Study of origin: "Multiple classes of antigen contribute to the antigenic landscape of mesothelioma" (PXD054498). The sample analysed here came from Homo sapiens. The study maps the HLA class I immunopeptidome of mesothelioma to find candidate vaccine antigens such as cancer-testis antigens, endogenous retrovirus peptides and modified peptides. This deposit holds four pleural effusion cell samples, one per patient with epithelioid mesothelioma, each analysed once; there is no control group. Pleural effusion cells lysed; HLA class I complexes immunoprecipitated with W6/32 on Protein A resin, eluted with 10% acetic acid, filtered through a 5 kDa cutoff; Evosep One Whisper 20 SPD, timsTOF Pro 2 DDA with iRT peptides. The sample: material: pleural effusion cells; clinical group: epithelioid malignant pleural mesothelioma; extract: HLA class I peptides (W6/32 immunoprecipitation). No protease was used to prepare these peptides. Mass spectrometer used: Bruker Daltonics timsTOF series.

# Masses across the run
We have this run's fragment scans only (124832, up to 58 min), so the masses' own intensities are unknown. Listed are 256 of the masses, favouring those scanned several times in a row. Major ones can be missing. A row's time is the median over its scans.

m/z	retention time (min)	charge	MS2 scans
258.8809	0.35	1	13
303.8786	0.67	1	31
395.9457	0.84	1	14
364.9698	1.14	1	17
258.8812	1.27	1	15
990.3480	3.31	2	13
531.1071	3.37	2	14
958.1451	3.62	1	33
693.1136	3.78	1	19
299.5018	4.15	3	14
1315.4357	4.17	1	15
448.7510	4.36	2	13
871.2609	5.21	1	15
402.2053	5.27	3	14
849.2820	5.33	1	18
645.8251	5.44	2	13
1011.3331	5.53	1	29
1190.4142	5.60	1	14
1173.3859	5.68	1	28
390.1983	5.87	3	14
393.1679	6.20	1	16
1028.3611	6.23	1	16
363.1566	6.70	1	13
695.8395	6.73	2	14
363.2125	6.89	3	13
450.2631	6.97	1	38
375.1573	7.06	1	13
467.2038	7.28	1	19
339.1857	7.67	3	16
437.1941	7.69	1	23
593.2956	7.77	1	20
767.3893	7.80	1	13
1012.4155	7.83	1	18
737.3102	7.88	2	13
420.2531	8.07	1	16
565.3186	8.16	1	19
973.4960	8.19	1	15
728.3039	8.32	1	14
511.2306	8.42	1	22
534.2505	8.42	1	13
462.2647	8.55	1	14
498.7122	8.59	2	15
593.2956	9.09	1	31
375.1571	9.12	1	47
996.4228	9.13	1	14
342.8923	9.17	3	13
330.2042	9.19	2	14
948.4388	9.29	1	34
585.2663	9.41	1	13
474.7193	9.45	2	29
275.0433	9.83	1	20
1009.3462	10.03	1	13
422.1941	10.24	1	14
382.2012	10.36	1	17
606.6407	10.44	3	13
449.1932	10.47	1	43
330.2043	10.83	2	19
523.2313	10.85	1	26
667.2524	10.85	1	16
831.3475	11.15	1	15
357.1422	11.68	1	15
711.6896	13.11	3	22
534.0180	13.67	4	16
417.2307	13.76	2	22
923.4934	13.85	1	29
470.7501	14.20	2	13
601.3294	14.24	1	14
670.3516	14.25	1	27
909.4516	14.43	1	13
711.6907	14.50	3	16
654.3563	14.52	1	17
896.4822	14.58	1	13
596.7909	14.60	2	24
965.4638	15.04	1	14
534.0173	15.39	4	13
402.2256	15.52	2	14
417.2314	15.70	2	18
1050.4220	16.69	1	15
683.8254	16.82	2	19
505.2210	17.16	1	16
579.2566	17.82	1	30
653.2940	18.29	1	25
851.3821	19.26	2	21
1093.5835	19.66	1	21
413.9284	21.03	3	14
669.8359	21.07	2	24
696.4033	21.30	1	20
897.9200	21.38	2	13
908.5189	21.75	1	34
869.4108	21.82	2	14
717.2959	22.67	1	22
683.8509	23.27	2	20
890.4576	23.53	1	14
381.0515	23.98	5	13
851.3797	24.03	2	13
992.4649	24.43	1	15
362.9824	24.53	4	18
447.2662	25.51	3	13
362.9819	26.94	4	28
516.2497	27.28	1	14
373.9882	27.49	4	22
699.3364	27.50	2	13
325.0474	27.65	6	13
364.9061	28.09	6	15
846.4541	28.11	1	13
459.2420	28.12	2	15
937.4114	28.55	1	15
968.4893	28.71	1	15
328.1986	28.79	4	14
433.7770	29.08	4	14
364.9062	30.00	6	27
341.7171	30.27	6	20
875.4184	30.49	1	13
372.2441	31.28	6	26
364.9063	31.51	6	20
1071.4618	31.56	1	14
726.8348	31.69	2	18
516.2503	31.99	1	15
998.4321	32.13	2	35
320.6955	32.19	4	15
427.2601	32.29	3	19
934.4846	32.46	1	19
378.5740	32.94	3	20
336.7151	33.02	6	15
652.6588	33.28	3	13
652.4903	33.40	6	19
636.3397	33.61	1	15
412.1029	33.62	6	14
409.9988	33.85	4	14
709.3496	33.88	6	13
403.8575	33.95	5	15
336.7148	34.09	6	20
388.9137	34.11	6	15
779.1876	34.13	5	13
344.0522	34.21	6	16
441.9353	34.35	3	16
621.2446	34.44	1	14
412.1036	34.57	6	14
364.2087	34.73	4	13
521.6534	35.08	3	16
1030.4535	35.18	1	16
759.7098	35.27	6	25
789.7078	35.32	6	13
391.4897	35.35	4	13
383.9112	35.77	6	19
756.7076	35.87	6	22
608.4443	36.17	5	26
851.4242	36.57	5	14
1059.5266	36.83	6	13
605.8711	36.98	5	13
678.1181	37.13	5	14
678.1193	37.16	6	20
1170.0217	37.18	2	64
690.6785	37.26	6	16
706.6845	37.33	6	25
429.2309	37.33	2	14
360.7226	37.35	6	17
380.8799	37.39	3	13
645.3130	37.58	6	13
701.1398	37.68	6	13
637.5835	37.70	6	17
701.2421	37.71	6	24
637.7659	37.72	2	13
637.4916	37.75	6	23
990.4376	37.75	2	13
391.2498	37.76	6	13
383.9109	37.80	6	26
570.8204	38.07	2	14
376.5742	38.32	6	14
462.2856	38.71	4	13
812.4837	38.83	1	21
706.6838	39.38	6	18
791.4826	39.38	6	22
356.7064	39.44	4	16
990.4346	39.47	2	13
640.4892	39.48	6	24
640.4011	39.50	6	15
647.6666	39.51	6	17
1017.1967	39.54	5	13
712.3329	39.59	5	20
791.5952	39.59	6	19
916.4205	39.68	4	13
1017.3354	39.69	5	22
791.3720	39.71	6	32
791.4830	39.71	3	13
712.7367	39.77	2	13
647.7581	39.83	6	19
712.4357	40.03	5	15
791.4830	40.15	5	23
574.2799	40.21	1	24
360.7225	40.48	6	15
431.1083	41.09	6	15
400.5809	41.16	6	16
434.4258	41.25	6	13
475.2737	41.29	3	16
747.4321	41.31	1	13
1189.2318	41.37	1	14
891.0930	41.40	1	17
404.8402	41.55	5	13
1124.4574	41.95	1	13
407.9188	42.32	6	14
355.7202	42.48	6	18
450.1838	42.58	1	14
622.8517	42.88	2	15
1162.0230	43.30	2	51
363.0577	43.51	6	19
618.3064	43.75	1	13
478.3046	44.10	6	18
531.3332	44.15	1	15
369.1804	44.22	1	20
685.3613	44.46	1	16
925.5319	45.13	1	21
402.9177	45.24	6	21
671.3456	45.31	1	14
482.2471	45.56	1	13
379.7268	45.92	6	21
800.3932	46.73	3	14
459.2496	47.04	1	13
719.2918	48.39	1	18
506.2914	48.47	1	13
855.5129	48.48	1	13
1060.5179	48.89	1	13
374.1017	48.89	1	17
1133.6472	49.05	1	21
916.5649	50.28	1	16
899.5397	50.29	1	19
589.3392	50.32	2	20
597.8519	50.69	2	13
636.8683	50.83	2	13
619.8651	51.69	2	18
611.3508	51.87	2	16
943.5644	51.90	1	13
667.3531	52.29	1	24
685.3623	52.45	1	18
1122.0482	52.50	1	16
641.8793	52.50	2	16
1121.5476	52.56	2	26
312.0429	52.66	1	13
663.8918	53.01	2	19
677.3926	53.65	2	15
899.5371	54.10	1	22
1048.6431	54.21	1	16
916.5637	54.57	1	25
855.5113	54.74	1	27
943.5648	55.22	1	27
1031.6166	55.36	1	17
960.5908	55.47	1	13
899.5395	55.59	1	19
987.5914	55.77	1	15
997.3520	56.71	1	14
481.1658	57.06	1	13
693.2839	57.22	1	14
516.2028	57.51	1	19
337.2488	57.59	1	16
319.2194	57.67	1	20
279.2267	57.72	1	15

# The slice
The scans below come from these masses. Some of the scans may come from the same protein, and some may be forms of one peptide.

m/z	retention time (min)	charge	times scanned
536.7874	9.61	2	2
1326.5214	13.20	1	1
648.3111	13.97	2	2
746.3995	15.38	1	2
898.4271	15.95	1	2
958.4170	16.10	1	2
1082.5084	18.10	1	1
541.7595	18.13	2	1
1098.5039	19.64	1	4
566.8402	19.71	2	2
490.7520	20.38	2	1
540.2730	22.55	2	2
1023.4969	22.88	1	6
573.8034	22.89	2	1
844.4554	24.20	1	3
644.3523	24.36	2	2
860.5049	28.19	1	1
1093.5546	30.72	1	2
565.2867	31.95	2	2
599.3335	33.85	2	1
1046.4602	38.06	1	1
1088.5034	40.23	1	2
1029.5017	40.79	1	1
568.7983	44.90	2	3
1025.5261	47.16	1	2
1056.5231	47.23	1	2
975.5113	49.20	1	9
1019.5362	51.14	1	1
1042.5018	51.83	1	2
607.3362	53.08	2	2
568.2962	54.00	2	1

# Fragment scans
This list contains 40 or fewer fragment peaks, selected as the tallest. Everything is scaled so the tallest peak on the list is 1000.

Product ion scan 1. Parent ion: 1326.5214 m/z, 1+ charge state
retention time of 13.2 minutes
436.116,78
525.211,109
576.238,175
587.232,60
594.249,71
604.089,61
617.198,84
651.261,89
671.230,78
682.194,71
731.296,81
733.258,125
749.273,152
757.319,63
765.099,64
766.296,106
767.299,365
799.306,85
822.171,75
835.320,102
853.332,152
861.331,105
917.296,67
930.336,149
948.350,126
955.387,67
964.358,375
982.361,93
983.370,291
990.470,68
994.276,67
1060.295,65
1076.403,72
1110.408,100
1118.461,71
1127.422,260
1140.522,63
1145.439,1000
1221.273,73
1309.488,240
Assignments:
733.258 → y6
861.331 → y7 +Q
948.350 → y8 +S
1076.403 → y9 +Q
594.249 → b5
651.261 → b6 +G
766.296 → b7 +D
853.332 → b8 +S
982.361 → b9 +E
1145.439 → b10 +Y
930.336 → y8-H2O
576.238 → b5-H2O
749.273 → b7-NH3
835.320 → b8-H2O
964.358 → b9-H2O
1127.422 → b10-H2O
1309.488 → precursor-NH3
Best match: YSQSQGDSEYY
Match probability: 90%
Source protein: KH domain-containing, RNA-binding, signal transduction-associated protein 1 (KHDRBS1, Q07666)

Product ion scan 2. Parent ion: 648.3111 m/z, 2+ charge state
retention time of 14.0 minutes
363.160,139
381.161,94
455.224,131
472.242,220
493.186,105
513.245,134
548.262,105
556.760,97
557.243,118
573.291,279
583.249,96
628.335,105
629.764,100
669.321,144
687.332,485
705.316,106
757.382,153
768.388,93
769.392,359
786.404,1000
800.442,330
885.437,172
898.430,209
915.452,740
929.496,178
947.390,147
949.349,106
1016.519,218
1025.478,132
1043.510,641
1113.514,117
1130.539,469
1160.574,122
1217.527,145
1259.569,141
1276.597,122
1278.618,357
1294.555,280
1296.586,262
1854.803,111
Assignments:
381.161 → y3 +QSF
472.242 → b5
573.291 → b6 +T
687.332 → b7 +N
786.404 → b8 +V
915.452 → b9 +E
1043.510 → b10 +Q
1130.539 → b11 +S
363.160 → y3-H2O
493.186 → y4-NH3
705.316 → y6-H2O
455.224 → b5-NH3
669.321 → b7-H2O
768.388 → b8-H2O
769.392 → b8-NH3
898.430 → b9-NH3
1025.478 → b10-H2O
513.245 → b10-H2O^2
1113.514 → b11-NH3
556.760 → b11-H2O^2
557.243 → b11-NH3^2
Best match: SAKNATNVEQSF
Match probability: 99%
Source protein: Ras-related protein Rab-1A (RAB1A, P62820)

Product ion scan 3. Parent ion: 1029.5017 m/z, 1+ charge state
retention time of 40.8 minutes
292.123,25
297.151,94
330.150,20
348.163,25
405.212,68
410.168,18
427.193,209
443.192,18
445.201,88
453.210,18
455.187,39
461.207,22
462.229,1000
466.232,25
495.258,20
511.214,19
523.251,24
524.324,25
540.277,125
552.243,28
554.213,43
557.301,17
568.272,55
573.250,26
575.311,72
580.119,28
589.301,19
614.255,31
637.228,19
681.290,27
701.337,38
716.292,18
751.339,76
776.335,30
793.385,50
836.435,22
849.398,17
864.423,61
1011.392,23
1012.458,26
Assignments:
462.229 → y4
575.311 → y5 +I
292.123 → b3 +YAG
455.187 → b4 +Y
568.272 → b5 +I
793.385 → b7 +PQ
864.423 → b8 +A
445.201 → y4-NH3
849.398 → y8-NH3
776.335 → b7-NH3
427.193 → a4
540.277 → a5
1012.458 → precursor-NH3
297.151 → internal PQA
405.212 → internal AGYI
Best match: YAGYIPQAF
Match probability: 99%
Source protein: RNA-binding protein 47 (RBM47, A0AV96)

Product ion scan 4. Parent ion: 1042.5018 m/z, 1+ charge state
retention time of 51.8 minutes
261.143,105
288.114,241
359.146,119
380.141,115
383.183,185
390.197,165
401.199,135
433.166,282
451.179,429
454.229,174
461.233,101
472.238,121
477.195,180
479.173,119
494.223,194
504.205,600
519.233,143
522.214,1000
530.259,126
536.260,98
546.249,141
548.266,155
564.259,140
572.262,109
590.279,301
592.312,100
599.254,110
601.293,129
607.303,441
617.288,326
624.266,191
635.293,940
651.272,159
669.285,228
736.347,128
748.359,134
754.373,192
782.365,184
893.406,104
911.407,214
Assignments:
261.143 → y2 +EL
451.179 → b4
522.214 → b5 +A
635.293 → b6 +I
782.365 → b7 +F
911.407 → b8 +E
390.197 → y3-H2O
433.166 → b4-H2O
504.205 → b5-H2O
617.288 → b6-H2O
893.406 → b8-H2O
494.223 → a5
607.303 → a6
754.373 → a7
288.114 → internal SEA
380.141 → internal YSE
401.199 → internal SEAI
461.233 → internal EAIF
Best match: AYSEAIFEL
Match probability: 99%
Source protein: Up-regulator of cell proliferation (URGCP, Q8TCY9)

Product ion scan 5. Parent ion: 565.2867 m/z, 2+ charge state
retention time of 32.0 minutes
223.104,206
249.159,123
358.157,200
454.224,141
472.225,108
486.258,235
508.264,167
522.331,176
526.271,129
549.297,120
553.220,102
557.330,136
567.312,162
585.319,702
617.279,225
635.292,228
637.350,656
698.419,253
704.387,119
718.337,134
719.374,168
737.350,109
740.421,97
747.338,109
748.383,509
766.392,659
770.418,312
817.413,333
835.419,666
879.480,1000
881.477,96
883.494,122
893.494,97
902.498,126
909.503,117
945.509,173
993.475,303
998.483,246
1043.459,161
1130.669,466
Assignments:
522.331 → y4
637.350 → y5 +D
766.392 → y6 +E
879.480 → y7 +L
835.419 → b7
998.483 → b8 +Y
748.383 → y6-H2O
718.337 → b6-H2O
817.413 → b7-H2O
223.104 → a2
358.157 → internal LED
486.258 → internal LEDK
Best match: SYLEDKVYL
Match probability: 99%
Source protein: Eukaryotic translation elongation factor 1 epsilon-1 (EEF1E1, O43324)

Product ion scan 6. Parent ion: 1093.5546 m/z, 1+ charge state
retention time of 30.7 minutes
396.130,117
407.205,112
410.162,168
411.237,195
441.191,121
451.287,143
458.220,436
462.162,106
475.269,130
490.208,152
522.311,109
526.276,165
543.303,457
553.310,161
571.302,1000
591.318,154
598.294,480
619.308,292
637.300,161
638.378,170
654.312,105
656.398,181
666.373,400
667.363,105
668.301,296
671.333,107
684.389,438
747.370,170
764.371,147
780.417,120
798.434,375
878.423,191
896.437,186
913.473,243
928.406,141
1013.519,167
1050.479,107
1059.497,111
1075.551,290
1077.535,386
Assignments:
410.162 → y3 +NNY
764.371 → y6 +QLL
458.220 → b4
571.302 → b5 +L
684.389 → b6 +L
798.434 → b7 +N
619.308 → y5-NH3
747.370 → y6-NH3
441.191 → b4-NH3
666.373 → b6-H2O
667.363 → b6-NH3
780.417 → b7-H2O
543.303 → a5
656.398 → a6
1075.551 → precursor-H2O
Best match: LSEQLLNNY
Match probability: 99%
Source protein: Serine-protein kinase ATM (ATM, Q13315)

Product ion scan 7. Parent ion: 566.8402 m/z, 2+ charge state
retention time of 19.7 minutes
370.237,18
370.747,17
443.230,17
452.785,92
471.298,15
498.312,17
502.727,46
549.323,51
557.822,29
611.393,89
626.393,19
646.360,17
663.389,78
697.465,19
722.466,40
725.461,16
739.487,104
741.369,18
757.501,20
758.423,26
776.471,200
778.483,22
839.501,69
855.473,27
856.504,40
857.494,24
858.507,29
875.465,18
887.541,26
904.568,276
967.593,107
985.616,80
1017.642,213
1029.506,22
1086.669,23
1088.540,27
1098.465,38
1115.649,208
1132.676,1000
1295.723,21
Assignments:
663.389 → y5
776.471 → y6 +I
904.568 → y7 +K
452.785 → y7^2
1017.642 → y8 +I
626.393 → b5
725.461 → b6 +V
839.501 → b7 +N
967.593 → b8 +K
646.360 → y5-NH3
887.541 → y7-NH3
697.465 → a6
1132.676 → precursor
498.312 → internal RVNK
Best match: DIKIRVNKF
Match probability: 99%
Source protein: DNA (cytosine-5)-methyltransferase 1 (DNMT1, P26358)

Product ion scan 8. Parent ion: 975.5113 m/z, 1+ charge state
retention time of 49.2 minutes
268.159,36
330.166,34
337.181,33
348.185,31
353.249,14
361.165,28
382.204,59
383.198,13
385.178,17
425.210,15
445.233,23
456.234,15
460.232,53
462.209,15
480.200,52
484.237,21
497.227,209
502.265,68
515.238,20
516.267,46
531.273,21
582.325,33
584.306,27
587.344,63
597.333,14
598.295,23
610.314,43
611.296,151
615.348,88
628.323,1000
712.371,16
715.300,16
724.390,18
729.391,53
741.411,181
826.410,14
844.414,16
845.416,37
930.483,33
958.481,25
Assignments:
361.165 → y3 +NDL
460.232 → y4 +V
531.273 → y5 +A
628.323 → y6 +P
741.411 → y7 +I
348.185 → b3 +SFI
445.233 → b4 +P
516.267 → b5 +A
615.348 → b6 +V
729.391 → b7 +N
844.414 → b8 +D
610.314 → y6-H2O
611.296 → y6-NH3
724.390 → y7-NH3
597.333 → b6-H2O
712.371 → b7-NH3
826.410 → b8-H2O
587.344 → a6
958.481 → precursor-NH3
268.159 → internal PAV
382.204 → internal PAVN
497.227 → internal PAVND
Best match: SFIPAVNDL
Match probability: 99%
Source protein: HAUS augmin-like complex subunit 1 (HAUS1, Q96CS2)

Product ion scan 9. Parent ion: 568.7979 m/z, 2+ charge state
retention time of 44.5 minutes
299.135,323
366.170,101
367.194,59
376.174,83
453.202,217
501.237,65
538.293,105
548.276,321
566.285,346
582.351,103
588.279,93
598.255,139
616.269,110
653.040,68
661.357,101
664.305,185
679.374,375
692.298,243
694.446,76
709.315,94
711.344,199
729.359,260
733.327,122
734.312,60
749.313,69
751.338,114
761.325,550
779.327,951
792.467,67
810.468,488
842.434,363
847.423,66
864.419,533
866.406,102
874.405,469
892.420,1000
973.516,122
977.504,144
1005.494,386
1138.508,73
Assignments:
582.351 → y5
810.468 → y7 +LD
973.516 → y8 +Y
692.298 → b5
779.327 → b6 +S
892.420 → b7 +I
1005.494 → b8 +L
679.374 → y6-H2O
792.467 → y7-H2O
761.325 → b6-H2O
874.405 → b7-H2O
299.135 → a2
664.305 → a5
751.338 → a6
864.419 → a7
977.504 → a8
366.170 → internal LDH
453.202 → internal LDHS
Best match: YYLDHSILL
Match probability: 99%
Source protein: Solute carrier family 41 member 2 (SLC41A2, Q96JW4)

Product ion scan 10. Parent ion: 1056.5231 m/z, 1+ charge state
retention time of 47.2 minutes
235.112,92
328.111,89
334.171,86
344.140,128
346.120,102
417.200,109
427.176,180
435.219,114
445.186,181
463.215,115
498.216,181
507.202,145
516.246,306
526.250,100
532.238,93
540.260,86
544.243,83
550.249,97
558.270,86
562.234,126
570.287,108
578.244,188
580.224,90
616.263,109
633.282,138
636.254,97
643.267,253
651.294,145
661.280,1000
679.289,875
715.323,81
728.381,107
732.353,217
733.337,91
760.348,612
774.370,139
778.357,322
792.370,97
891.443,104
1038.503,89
Assignments:
334.171 → b3 +AYV
463.215 → b4 +E
578.244 → b5 +D
679.289 → b6 +T
778.357 → b7 +V
891.443 → b8 +L
661.280 → b6-H2O
760.348 → b7-H2O
435.219 → a4
550.249 → a5
651.294 → a6
1038.503 → precursor-H2O
328.111 → internal EDT-H2O
344.140 → internal VED
346.120 → internal EDT
445.186 → internal VEDT
507.202 → internal YVED
Best match: AYVEDTVLF
Match probability: 99%
Source protein: Rho guanine nucleotide exchange factor 26 (ARHGEF26, Q96DR7)

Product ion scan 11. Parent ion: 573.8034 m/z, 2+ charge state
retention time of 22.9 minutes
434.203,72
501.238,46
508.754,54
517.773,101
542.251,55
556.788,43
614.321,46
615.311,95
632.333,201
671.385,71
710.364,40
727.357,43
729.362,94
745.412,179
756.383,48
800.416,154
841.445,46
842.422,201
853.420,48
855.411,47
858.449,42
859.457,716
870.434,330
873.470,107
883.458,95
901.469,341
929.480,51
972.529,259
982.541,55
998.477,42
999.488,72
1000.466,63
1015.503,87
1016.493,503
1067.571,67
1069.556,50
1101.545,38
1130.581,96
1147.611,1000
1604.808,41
Assignments:
632.333 → y5
745.412 → y6 +L
859.457 → y7 +N
972.529 → y8 +L
671.385 → b6
800.416 → b7 +E
901.469 → b8 +T
1015.503 → b9 +N
614.321 → y5-H2O
615.311 → y5-NH3
841.445 → y7-H2O
842.422 → y7-NH3
883.458 → b8-H2O
998.477 → b9-NH3
873.470 → a8
501.238 → internal RETN
Best match: SSLNLRETNL
Match probability: 99%
Source protein: Vimentin (VIM, P08670)

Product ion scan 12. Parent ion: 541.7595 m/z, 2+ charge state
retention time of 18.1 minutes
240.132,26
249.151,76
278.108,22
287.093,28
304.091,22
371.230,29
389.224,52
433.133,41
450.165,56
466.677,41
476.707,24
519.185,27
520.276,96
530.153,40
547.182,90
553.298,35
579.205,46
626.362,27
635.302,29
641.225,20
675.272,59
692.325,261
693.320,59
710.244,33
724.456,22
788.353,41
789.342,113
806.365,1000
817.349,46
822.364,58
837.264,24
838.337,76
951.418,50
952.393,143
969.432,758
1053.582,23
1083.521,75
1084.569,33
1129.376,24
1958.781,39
Assignments:
520.276 → y4
635.302 → y5 +D
692.325 → y6 +G
806.365 → y7 +N
969.432 → y8 +Y
951.418 → b8
371.230 → y3-H2O
788.353 → y7-H2O
789.342 → y7-NH3
952.393 → y8-NH3
476.707 → y8-NH3^2
278.108 → internal YN
287.093 → internal NGD
304.091 → internal GDM
433.133 → internal GDME
450.165 → internal YNGD
693.320 → y6 isotope
Best match: IYNGDMEKI
Match probability: 99%
Source protein: BCL2/adenovirus E1B 19 kDa protein-interacting protein 3 (BNIP3, Q12983)

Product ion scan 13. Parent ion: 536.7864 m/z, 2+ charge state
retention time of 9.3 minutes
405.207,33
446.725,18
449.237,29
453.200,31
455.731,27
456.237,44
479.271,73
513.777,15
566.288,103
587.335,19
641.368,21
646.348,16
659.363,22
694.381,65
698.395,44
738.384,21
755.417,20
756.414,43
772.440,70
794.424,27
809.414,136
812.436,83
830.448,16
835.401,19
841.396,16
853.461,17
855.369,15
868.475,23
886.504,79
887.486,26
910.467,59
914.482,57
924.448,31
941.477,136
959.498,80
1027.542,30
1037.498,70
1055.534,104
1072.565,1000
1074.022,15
Assignments:
659.363 → y5
772.440 → y6 +L
886.504 → y7 +N
479.271 → y8^2 +A
698.395 → b6
812.436 → b7 +N
941.477 → b8 +E
641.368 → y5-H2O
755.417 → y6-NH3
868.475 → y7-H2O
794.424 → b7-H2O
924.448 → b8-NH3
1072.565 → precursor
Best match: DANLRKNEL
Match probability: 99%
Source protein: Protein Hook homolog 3 (HOOK3, Q86VS8)

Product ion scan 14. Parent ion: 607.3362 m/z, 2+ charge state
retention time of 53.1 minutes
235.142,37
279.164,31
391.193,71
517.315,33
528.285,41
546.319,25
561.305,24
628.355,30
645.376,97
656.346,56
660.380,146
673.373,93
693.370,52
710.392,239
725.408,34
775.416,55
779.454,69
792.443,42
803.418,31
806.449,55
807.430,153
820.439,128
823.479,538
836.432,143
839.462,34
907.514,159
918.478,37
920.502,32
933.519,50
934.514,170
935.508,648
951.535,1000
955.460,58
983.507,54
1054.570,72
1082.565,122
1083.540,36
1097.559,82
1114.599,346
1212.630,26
Assignments:
279.164 → y2 +FL
710.392 → y5 +RFQ
823.479 → y6 +L
951.535 → y7 +Q
1114.599 → y8 +Y
391.193 → b3 +VYQ
660.380 → b5 +LR
807.430 → b6 +F
935.508 → b7 +Q
1082.565 → b8 +F
693.370 → y5-NH3
806.449 → y6-NH3
934.514 → y7-NH3
1097.559 → y8-NH3
918.478 → b7-NH3
235.142 → a2
779.454 → a6
907.514 → a7
1054.570 → a8
561.305 → internal YQLR
Best match: VYQLRFQFL
Match probability: 99%
Source protein: DNA-directed RNA polymerase I subunit RPA1 (POLR1A, O95602)

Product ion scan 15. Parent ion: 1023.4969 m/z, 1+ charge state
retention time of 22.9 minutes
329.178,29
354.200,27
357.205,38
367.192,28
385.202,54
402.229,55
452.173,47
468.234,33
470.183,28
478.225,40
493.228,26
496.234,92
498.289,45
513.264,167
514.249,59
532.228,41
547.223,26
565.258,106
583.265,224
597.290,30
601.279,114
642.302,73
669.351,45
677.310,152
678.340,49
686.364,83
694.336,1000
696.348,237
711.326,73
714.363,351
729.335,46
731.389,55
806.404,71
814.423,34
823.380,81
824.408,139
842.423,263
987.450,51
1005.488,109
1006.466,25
Assignments:
597.290 → y5
694.336 → y6 +P
823.380 → y7 +E
514.249 → b5
601.279 → b6 +S
714.363 → b7 +L
842.423 → b8 +Q
493.228 → y4-NH3
677.310 → y6-NH3
496.234 → b5-H2O
583.265 → b6-H2O
696.348 → b7-H2O
824.408 → b8-H2O
686.364 → a7
814.423 → a8
1005.488 → precursor-H2O
1006.466 → precursor-NH3
329.178 → internal SLQ
385.202 → internal PSSL
513.264 → internal PSSLQ
Best match: LSEPSSLQY
Match probability: 99%
Source protein: 3-hydroxy-3-methylglutaryl-coenzyme A reductase (HMGCR, P04035)

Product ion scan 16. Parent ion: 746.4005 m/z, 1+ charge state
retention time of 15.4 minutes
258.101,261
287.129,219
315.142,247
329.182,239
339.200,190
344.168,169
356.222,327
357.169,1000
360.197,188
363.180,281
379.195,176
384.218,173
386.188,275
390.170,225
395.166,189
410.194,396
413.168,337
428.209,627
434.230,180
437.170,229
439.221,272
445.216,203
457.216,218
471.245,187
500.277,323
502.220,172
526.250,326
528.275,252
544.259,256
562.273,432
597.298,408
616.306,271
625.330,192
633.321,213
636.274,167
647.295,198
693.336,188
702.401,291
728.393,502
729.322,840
Assignments:
363.180 → y4
434.230 → y5 +A
562.273 → y7 +AG
633.321 → y8 +A
384.218 → b5
471.245 → b6 +S
528.275 → b7 +G
544.259 → y7-H2O
597.298 → b8-H2O
356.222 → a5
500.277 → a7
728.393 → precursor-H2O
287.129 → internal AGAS
Best match: LAAGASGSL
Match probability: 90%
Source protein: Symplekin (SYMPK, Q92797)

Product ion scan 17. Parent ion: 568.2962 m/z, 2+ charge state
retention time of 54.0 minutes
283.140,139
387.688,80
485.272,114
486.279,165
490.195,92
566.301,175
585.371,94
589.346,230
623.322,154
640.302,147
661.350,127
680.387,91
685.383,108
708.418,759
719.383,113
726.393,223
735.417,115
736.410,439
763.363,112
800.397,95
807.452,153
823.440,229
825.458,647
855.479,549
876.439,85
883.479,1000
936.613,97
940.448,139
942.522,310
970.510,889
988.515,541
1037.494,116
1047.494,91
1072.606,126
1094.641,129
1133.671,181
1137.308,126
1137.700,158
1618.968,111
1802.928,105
Assignments:
726.393 → y6
825.458 → y7 +V
988.515 → y8 +Y
566.301 → b4
623.322 → b5 +G
736.410 → b6 +L
883.479 → b7 +F
970.510 → b8 +S
807.452 → y7-H2O
719.383 → b6-NH3
283.140 → a2
708.418 → a6
855.479 → a7
942.522 → a8
Best match: FYVRGLFSF
Match probability: 99%
Source protein: MAU2 chromatid cohesion factor homolog (MAU2, Q9Y6X3)

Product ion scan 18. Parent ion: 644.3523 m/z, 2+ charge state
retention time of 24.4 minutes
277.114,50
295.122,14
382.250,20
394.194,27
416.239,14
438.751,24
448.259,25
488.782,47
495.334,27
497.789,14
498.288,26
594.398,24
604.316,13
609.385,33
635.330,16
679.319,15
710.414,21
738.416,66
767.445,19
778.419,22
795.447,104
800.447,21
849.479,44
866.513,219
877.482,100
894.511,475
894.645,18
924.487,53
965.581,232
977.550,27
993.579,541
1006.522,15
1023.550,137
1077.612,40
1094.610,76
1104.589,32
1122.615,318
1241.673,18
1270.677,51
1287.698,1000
Assignments:
295.122 → y2 +EF
394.194 → y3 +V
679.319 → y6 +EGV
382.250 → b3 +RPK
495.334 → b4 +L
609.385 → b5 +N
738.416 → b6 +E
795.447 → b7 +G
894.511 → b8 +V
993.579 → b9 +V
1122.615 → b10 +E
277.114 → y2-H2O
778.419 → b7-NH3
877.482 → b8-NH3
438.751 → b8-H2O^2
488.782 → b9-NH3^2
1104.589 → b10-H2O
710.414 → a6
767.445 → a7
866.513 → a8
965.581 → a9
1094.610 → a10
635.330 → precursor-H2O^2
1287.698 → precursor
Best match: RPKLNEGVVEF
Match probability: 99%
Source protein: Serine/arginine-rich splicing factor 5 (SRSF5, Q13243)

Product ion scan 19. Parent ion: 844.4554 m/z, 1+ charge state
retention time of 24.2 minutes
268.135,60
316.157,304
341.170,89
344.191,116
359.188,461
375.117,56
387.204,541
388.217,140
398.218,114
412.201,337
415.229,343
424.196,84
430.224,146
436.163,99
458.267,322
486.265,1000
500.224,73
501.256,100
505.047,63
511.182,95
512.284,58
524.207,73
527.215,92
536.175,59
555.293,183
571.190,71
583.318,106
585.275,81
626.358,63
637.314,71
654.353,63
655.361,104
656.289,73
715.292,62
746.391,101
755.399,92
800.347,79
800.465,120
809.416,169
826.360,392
Assignments:
359.188 → y4
430.224 → y5 +A
501.256 → y6 +A
344.191 → b3 +VPF
415.229 → b4 +A
486.265 → b5 +A
583.318 → b6 +P
654.353 → b7 +A
755.399 → b8 +T
458.267 → a5
626.358 → a7
316.157 → internal PFA
387.204 → internal PFAA
555.293 → internal PFAAPA
Best match: VPFAAPATA
Match probability: 99%
Source protein: RNA-binding protein 47 (RBM47, A0AV96)

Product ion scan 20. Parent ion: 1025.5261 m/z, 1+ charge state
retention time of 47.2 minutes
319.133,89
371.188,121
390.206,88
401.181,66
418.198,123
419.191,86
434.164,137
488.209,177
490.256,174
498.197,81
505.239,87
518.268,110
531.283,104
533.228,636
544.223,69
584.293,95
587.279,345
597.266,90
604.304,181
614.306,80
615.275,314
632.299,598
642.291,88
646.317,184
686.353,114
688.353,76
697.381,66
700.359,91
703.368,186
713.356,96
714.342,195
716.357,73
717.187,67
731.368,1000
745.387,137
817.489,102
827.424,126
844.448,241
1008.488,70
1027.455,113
Assignments:
371.188 → b4
518.268 → b5 +F
632.299 → b6 +N
731.368 → b7 +V
844.448 → b8 +L
490.256 → y4-H2O
614.306 → b6-H2O
615.275 → b6-NH3
713.356 → b7-H2O
714.342 → b7-NH3
827.424 → b8-NH3
604.304 → a6
703.368 → a7
1008.488 → precursor-NH3
319.133 → internal GFN
419.191 → internal VDGF
434.164 → internal DGFN
Best match: VVDGFNVLY
Match probability: 99%
Source protein: Pyridoxal-dependent decarboxylase domain-containing protein 1 (PDXDC1, Q6P996)

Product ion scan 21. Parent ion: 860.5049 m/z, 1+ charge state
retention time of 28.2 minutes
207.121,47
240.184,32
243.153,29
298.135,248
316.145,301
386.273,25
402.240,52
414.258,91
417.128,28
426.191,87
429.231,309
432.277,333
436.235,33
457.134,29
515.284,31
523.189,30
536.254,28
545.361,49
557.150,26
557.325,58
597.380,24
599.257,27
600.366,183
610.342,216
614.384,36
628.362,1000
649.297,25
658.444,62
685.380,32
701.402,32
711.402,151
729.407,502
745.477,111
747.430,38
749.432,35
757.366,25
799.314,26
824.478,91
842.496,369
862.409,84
Assignments:
432.277 → y4
545.361 → y5 +I
658.444 → y6 +L
745.477 → y7 +S
316.145 → b3 +DSL
429.231 → b4 +I
557.325 → b5 +K
628.362 → b6 +A
729.407 → b7 +T
711.402 → b7-H2O
600.366 → a6
842.496 → precursor-H2O
Best match: DSLIKATI
Match probability: 99%
Source protein: Histone H2A.Z (H2AZ1, P0C0S5) (or a close relative)

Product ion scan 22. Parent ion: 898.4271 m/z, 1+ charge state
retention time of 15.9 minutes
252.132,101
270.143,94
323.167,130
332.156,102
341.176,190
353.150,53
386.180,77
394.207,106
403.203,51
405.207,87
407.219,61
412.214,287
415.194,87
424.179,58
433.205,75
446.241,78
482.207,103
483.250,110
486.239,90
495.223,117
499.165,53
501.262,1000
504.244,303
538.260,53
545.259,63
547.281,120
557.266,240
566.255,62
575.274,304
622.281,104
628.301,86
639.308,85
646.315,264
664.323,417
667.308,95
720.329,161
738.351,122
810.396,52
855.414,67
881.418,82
Assignments:
501.262 → y6
664.323 → y7 +Y
495.223 → b4
566.255 → b5 +A
667.308 → b6 +T
738.351 → b7 +A
483.250 → y6-H2O
646.315 → y7-H2O
720.329 → b7-H2O
538.260 → a5
639.308 → a6
881.418 → precursor-NH3
252.132 → internal PAT-H2O
270.143 → internal PAT
332.156 → internal AYP
341.176 → internal PATA
412.214 → internal PATAA
433.205 → internal YPAT
Best match: YAYPATAAA
Match probability: 99%
Source protein: Probable ATP-dependent RNA helicase DDX5 (DDX5, P17844)

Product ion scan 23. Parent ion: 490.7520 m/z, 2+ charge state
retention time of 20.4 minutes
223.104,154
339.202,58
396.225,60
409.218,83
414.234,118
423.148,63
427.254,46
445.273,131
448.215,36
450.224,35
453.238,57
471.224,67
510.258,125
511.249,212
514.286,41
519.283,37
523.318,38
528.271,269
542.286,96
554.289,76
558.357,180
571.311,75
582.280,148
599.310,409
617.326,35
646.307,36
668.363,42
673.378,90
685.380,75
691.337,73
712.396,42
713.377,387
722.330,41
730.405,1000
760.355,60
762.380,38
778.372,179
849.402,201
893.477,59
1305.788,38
Assignments:
445.273 → y4
558.357 → y5 +L
673.378 → y6 +D
730.405 → y7 +G
893.477 → y8 +Y
423.148 → b4
778.372 → b7 +LKN
849.402 → b8 +A
712.396 → y7-H2O
713.377 → y7-NH3
646.307 → b6-H2O
760.355 → b7-H2O
223.104 → a2
414.234 → internal GDLK
Best match: SYGDLKNAI
Match probability: 99%
Source protein: Serine/arginine-rich splicing factor 5 (SRSF5, Q13243)

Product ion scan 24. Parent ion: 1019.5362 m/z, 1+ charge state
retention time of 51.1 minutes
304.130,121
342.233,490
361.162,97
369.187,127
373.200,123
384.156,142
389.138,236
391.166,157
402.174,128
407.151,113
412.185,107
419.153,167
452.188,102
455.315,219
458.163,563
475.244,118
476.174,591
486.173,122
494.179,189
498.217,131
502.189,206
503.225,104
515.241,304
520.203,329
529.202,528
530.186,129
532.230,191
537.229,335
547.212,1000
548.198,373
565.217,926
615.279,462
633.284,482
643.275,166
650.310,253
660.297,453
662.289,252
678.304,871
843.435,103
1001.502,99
Assignments:
342.233 → y3 +PLL
455.315 → y4 +L
407.151 → b3 +EYN
494.179 → b4 +S
565.217 → b5 +A
678.304 → b6 +L
476.174 → b4-H2O
547.212 → b5-H2O
548.198 → b5-NH3
660.297 → b6-H2O
537.229 → a5
650.310 → a6
1001.502 → precursor-H2O
Best match: EYNSALPLL
Match probability: 99%
Source protein: General transcription factor 3C polypeptide 3 (GTF3C3, Q9Y5Q9)

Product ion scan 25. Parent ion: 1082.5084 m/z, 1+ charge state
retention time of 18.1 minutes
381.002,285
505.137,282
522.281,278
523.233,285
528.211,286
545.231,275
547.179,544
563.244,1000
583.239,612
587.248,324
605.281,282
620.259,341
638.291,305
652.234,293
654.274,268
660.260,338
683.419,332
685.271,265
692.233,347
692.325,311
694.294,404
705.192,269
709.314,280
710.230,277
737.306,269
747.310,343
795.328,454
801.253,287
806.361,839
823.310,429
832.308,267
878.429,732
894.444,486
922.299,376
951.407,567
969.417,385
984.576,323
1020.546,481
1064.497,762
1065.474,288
Same neutral mass as scan 12, at another charge and at about the same time. The peaks in common include scan 12's b8, y6, y7 and y8.
Assignments:
692.325 → y6
806.361 → y7 +N
969.417 → y8 +Y
563.244 → b5
694.294 → b6 +M
823.310 → b7 +E
951.407 → b8 +K
545.231 → b5-H2O
795.328 → a7
1064.497 → precursor-H2O
1065.474 → precursor-NH3
Best match: IYNGDMEKI
Match probability: 99%
Source protein: BCL2/adenovirus E1B 19 kDa protein-interacting protein 3 (BNIP3, Q12983)

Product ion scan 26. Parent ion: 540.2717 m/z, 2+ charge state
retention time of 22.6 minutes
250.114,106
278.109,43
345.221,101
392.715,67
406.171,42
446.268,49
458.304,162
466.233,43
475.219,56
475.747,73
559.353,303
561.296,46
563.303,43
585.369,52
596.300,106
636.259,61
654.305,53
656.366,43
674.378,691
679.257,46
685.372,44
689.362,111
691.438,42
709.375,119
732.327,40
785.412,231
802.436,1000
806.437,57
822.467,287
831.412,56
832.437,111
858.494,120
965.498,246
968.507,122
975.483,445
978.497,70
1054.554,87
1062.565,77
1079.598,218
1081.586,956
Assignments:
345.221 → y3 +GRL
458.304 → y4 +I
559.353 → y5 +T
674.378 → y6 +D
802.436 → y7 +Q
965.498 → y8 +Y
278.109 → b2 +NY
406.171 → b3 +Q
656.366 → y6-H2O
785.412 → y7-NH3
392.715 → y7-H2O^2
250.114 → a2
Best match: NYQDTIGRL
Match probability: 99%
Source protein: Vimentin (VIM, P08670)

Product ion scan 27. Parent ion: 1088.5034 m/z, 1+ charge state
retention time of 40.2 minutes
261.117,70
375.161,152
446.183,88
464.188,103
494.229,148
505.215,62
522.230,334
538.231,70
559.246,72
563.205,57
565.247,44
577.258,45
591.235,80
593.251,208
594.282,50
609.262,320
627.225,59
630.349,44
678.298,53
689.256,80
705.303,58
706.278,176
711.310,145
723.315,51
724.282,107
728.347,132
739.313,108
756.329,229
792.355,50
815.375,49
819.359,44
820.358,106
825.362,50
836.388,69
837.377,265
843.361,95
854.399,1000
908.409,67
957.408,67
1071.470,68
Assignments:
594.282 → y5
854.399 → y7 +PY
609.262 → b5
756.329 → b6 +F
843.361 → b7 +S
957.408 → b8 +N
577.258 → y5-NH3
836.388 → y7-H2O
837.377 → y7-NH3
815.375 → a7
1071.470 → precursor-NH3
261.117 → internal YP
375.161 → internal PYN
522.230 → internal PYNF
538.231 → internal YPYN
Best match: AYPYNFSNL
Match probability: 98%
Source protein: Zinc finger and BTB domain-containing protein 4 (ZBTB4, Q9P1Z0)

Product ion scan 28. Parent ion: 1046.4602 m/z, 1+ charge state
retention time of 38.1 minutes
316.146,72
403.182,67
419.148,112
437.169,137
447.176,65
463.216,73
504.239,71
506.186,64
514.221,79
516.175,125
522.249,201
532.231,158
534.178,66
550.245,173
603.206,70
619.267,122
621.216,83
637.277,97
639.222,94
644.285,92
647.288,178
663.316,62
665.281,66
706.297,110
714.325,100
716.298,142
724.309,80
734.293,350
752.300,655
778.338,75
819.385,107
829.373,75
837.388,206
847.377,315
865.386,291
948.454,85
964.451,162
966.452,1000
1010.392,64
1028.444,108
Assignments:
644.285 → y5
316.146 → b3 +LSD
403.182 → b4 +S
550.245 → b5 +F
637.277 → b6 +S
752.300 → b7 +D
865.386 → b8 +L
532.231 → b5-H2O
619.267 → b6-H2O
734.293 → b7-H2O
847.377 → b8-H2O
522.249 → a5
724.309 → a7
837.388 → a8
1028.444 → precursor-H2O
437.169 → internal SDSF
463.216 → internal FSDL
Best match: LSDSFSDLY
Match probability: 99%
Source protein: Nucleoporin NDC1 (NDC1, Q9BTX1)

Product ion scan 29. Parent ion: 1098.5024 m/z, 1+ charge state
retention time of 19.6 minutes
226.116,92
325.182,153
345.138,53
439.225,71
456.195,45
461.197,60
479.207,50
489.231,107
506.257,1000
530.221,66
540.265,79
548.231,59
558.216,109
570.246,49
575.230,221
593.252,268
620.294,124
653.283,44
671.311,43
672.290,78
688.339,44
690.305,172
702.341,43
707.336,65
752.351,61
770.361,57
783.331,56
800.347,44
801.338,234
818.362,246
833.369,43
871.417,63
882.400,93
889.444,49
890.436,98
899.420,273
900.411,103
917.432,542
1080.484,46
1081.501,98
Assignments:
506.257 → y4
620.294 → y5 +N
479.207 → b4
593.252 → b5 +N
690.305 → b6 +P
818.362 → b7 +Q
917.432 → b8 +V
489.231 → y4-NH3
833.369 → y7-NH3
461.197 → b4-H2O
672.290 → b6-H2O
800.347 → b7-H2O
801.338 → b7-NH3
899.420 → b8-H2O
900.411 → b8-NH3
889.444 → a8
1080.484 → precursor-H2O
226.116 → internal PQ
325.182 → internal PQV
345.138 → internal ETN
439.225 → internal NPQV
Best match: FTETNPQVY
Match probability: 99%
Source protein: Low-density lipoprotein receptor-related protein 2 (LRP2, P98164)

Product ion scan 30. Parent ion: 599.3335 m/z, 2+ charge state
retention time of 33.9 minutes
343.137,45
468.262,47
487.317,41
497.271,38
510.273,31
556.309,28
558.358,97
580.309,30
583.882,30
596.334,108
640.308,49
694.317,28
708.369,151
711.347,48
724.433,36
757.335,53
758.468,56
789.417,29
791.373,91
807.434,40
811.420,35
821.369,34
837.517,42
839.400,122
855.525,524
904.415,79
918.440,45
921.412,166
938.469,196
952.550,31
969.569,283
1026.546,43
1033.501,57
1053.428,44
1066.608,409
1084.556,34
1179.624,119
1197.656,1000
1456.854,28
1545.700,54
Assignments:
487.317 → y4
558.358 → y5 +A
758.468 → y7 +SL
855.525 → y8 +P
969.569 → y9 +N
1066.608 → y10 +P
343.137 → b3 +MPN
640.308 → b6 +PSL
711.347 → b7 +A
839.400 → b8 +Q
938.469 → b9 +V
837.517 → y8-H2O
952.550 → y9-NH3
694.317 → b7-NH3
1197.656 → precursor
497.271 → internal PSLAQ
580.309 → internal PNPSLA
596.334 → internal PSLAQV
Best match: MPNPSLAQVKI
Match probability: 99%
Source protein: HAUS augmin-like complex subunit 1 (HAUS1, Q96CS2)

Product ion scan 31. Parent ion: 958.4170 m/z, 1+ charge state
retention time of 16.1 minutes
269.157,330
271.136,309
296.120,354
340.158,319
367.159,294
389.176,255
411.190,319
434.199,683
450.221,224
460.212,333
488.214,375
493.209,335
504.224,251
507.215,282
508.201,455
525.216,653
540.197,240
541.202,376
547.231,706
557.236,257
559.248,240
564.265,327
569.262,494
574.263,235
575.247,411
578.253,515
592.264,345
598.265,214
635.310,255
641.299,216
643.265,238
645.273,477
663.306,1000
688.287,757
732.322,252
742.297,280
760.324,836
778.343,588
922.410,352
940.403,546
Assignments:
296.120 → y2 +NY
367.159 → y3 +A
525.216 → y5 +SA
688.287 → y6 +Y
271.136 → b3 +NGV
434.199 → b4 +Y
592.264 → b6 +SA
663.306 → b7 +A
507.215 → y5-H2O
508.201 → y5-NH3
574.263 → b6-H2O
575.247 → b6-NH3
760.324 → b8-NH3
564.265 → a6
635.310 → a7
940.403 → precursor-H2O
Best match: NGVYSAANY
Match probability: 99%
Source protein: Probable ATP-dependent RNA helicase DDX5 (DDX5, P17844)

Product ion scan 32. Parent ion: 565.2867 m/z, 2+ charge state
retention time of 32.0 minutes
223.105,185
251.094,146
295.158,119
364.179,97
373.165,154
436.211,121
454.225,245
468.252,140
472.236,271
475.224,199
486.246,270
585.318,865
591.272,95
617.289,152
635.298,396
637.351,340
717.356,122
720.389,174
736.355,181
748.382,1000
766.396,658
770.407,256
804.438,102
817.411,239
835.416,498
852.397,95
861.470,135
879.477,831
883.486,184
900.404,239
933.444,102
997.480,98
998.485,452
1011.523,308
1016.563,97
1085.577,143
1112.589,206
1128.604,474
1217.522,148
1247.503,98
The same precursor as scan 5 and at about the same time. Recurring here: scan 5's b7, b8, y5, y6 and y7.
Assignments:
295.158 → y2 +YL
637.351 → y5 +DKV
766.396 → y6 +E
879.477 → y7 +L
251.094 → b2 +SY
364.179 → b3 +L
736.355 → b6 +EDK
835.416 → b7 +V
998.485 → b8 +Y
748.382 → y6-H2O
861.470 → y7-H2O
475.224 → b4-H2O
817.411 → b7-H2O
223.105 → a2
373.165 → internal EDK
472.236 → internal EDKV
486.246 → internal LEDK
Best match: SYLEDKVYL
Match probability: 99%
Source protein: Eukaryotic translation elongation factor 1 epsilon-1 (EEF1E1, O43324)

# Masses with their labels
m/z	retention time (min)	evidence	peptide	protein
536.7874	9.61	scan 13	DANLRKNEL	HOOK3
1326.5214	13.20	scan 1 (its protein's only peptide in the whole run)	YSQSQGDSEYY	KHDRBS1 (rests on one peptide)
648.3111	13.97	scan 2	SAKNATNVEQSF	RAB1A
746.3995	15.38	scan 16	LAAGASGSL	SYMPK
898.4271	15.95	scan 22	YAYPATAAA	DDX5
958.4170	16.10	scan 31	NGVYSAANY	DDX5
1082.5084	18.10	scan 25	IYNGDMEKI	BNIP3
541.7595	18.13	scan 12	IYNGDMEKI	BNIP3
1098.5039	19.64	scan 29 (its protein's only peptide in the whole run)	FTETNPQVY	LRP2 (rests on one peptide)
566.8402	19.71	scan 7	DIKIRVNKF	DNMT1
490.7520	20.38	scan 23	SYGDLKNAI	SRSF5
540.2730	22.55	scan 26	NYQDTIGRL	VIM
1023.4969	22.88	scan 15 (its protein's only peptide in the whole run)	LSEPSSLQY	HMGCR (rests on one peptide)
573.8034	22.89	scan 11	SSLNLRETNL	VIM
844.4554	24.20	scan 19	VPFAAPATA	RBM47
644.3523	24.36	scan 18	RPKLNEGVVEF	SRSF5
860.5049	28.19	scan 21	DSLIKATI	H2AZ1 (or a close relative)
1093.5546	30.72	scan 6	LSEQLLNNY	ATM
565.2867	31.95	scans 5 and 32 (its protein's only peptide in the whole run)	SYLEDKVYL	EEF1E1 (rests on one peptide)
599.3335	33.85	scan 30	MPNPSLAQVKI	HAUS1
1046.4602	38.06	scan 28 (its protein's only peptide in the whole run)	LSDSFSDLY	NDC1 (rests on one peptide)
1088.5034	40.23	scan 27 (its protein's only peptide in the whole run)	AYPYNFSNL	ZBTB4 (rests on one peptide)
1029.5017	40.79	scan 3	YAGYIPQAF	RBM47
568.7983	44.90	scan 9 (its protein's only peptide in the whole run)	YYLDHSILL	SLC41A2 (rests on one peptide)
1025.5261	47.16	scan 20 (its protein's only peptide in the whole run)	VVDGFNVLY	PDXDC1 (rests on one peptide)
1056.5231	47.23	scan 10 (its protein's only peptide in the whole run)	AYVEDTVLF	ARHGEF26 (rests on one peptide)
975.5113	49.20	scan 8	SFIPAVNDL	HAUS1
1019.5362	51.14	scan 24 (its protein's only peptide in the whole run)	EYNSALPLL	GTF3C3 (rests on one peptide)
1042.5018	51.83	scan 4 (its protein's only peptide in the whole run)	AYSEAIFEL	URGCP (rests on one peptide)
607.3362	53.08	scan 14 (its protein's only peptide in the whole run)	VYQLRFQFL	POLR1A (rests on one peptide)
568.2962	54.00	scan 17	FYVRGLFSF	MAU2

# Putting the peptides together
- Scans 3 and 19: 2 peptides of RNA-binding protein 47 (RBM47, A0AV96). These scans cover residues 542-550 and 569-577 of its 593 residues.
- Scans 8 and 30: 2 peptides of HAUS augmin-like complex subunit 1 (HAUS1, Q96CS2). These scans cover residues 114-122 and 245-255 of its 278 residues.
- Scans 11 and 26: 2 peptides of Vimentin (VIM, P08670). These scans cover residues 357-365 and 419-428 of its 466 residues.
- Scans 18 and 23: 2 peptides of Serine/arginine-rich splicing factor 5 (SRSF5, Q13243). These scans cover residues 141-151 and 153-161 of its 272 residues.
- Scans 22 and 31: 2 peptides of Probable ATP-dependent RNA helicase DDX5 (DDX5, P17844). These scans cover residues 532-540 and 593-601 of its 614 residues.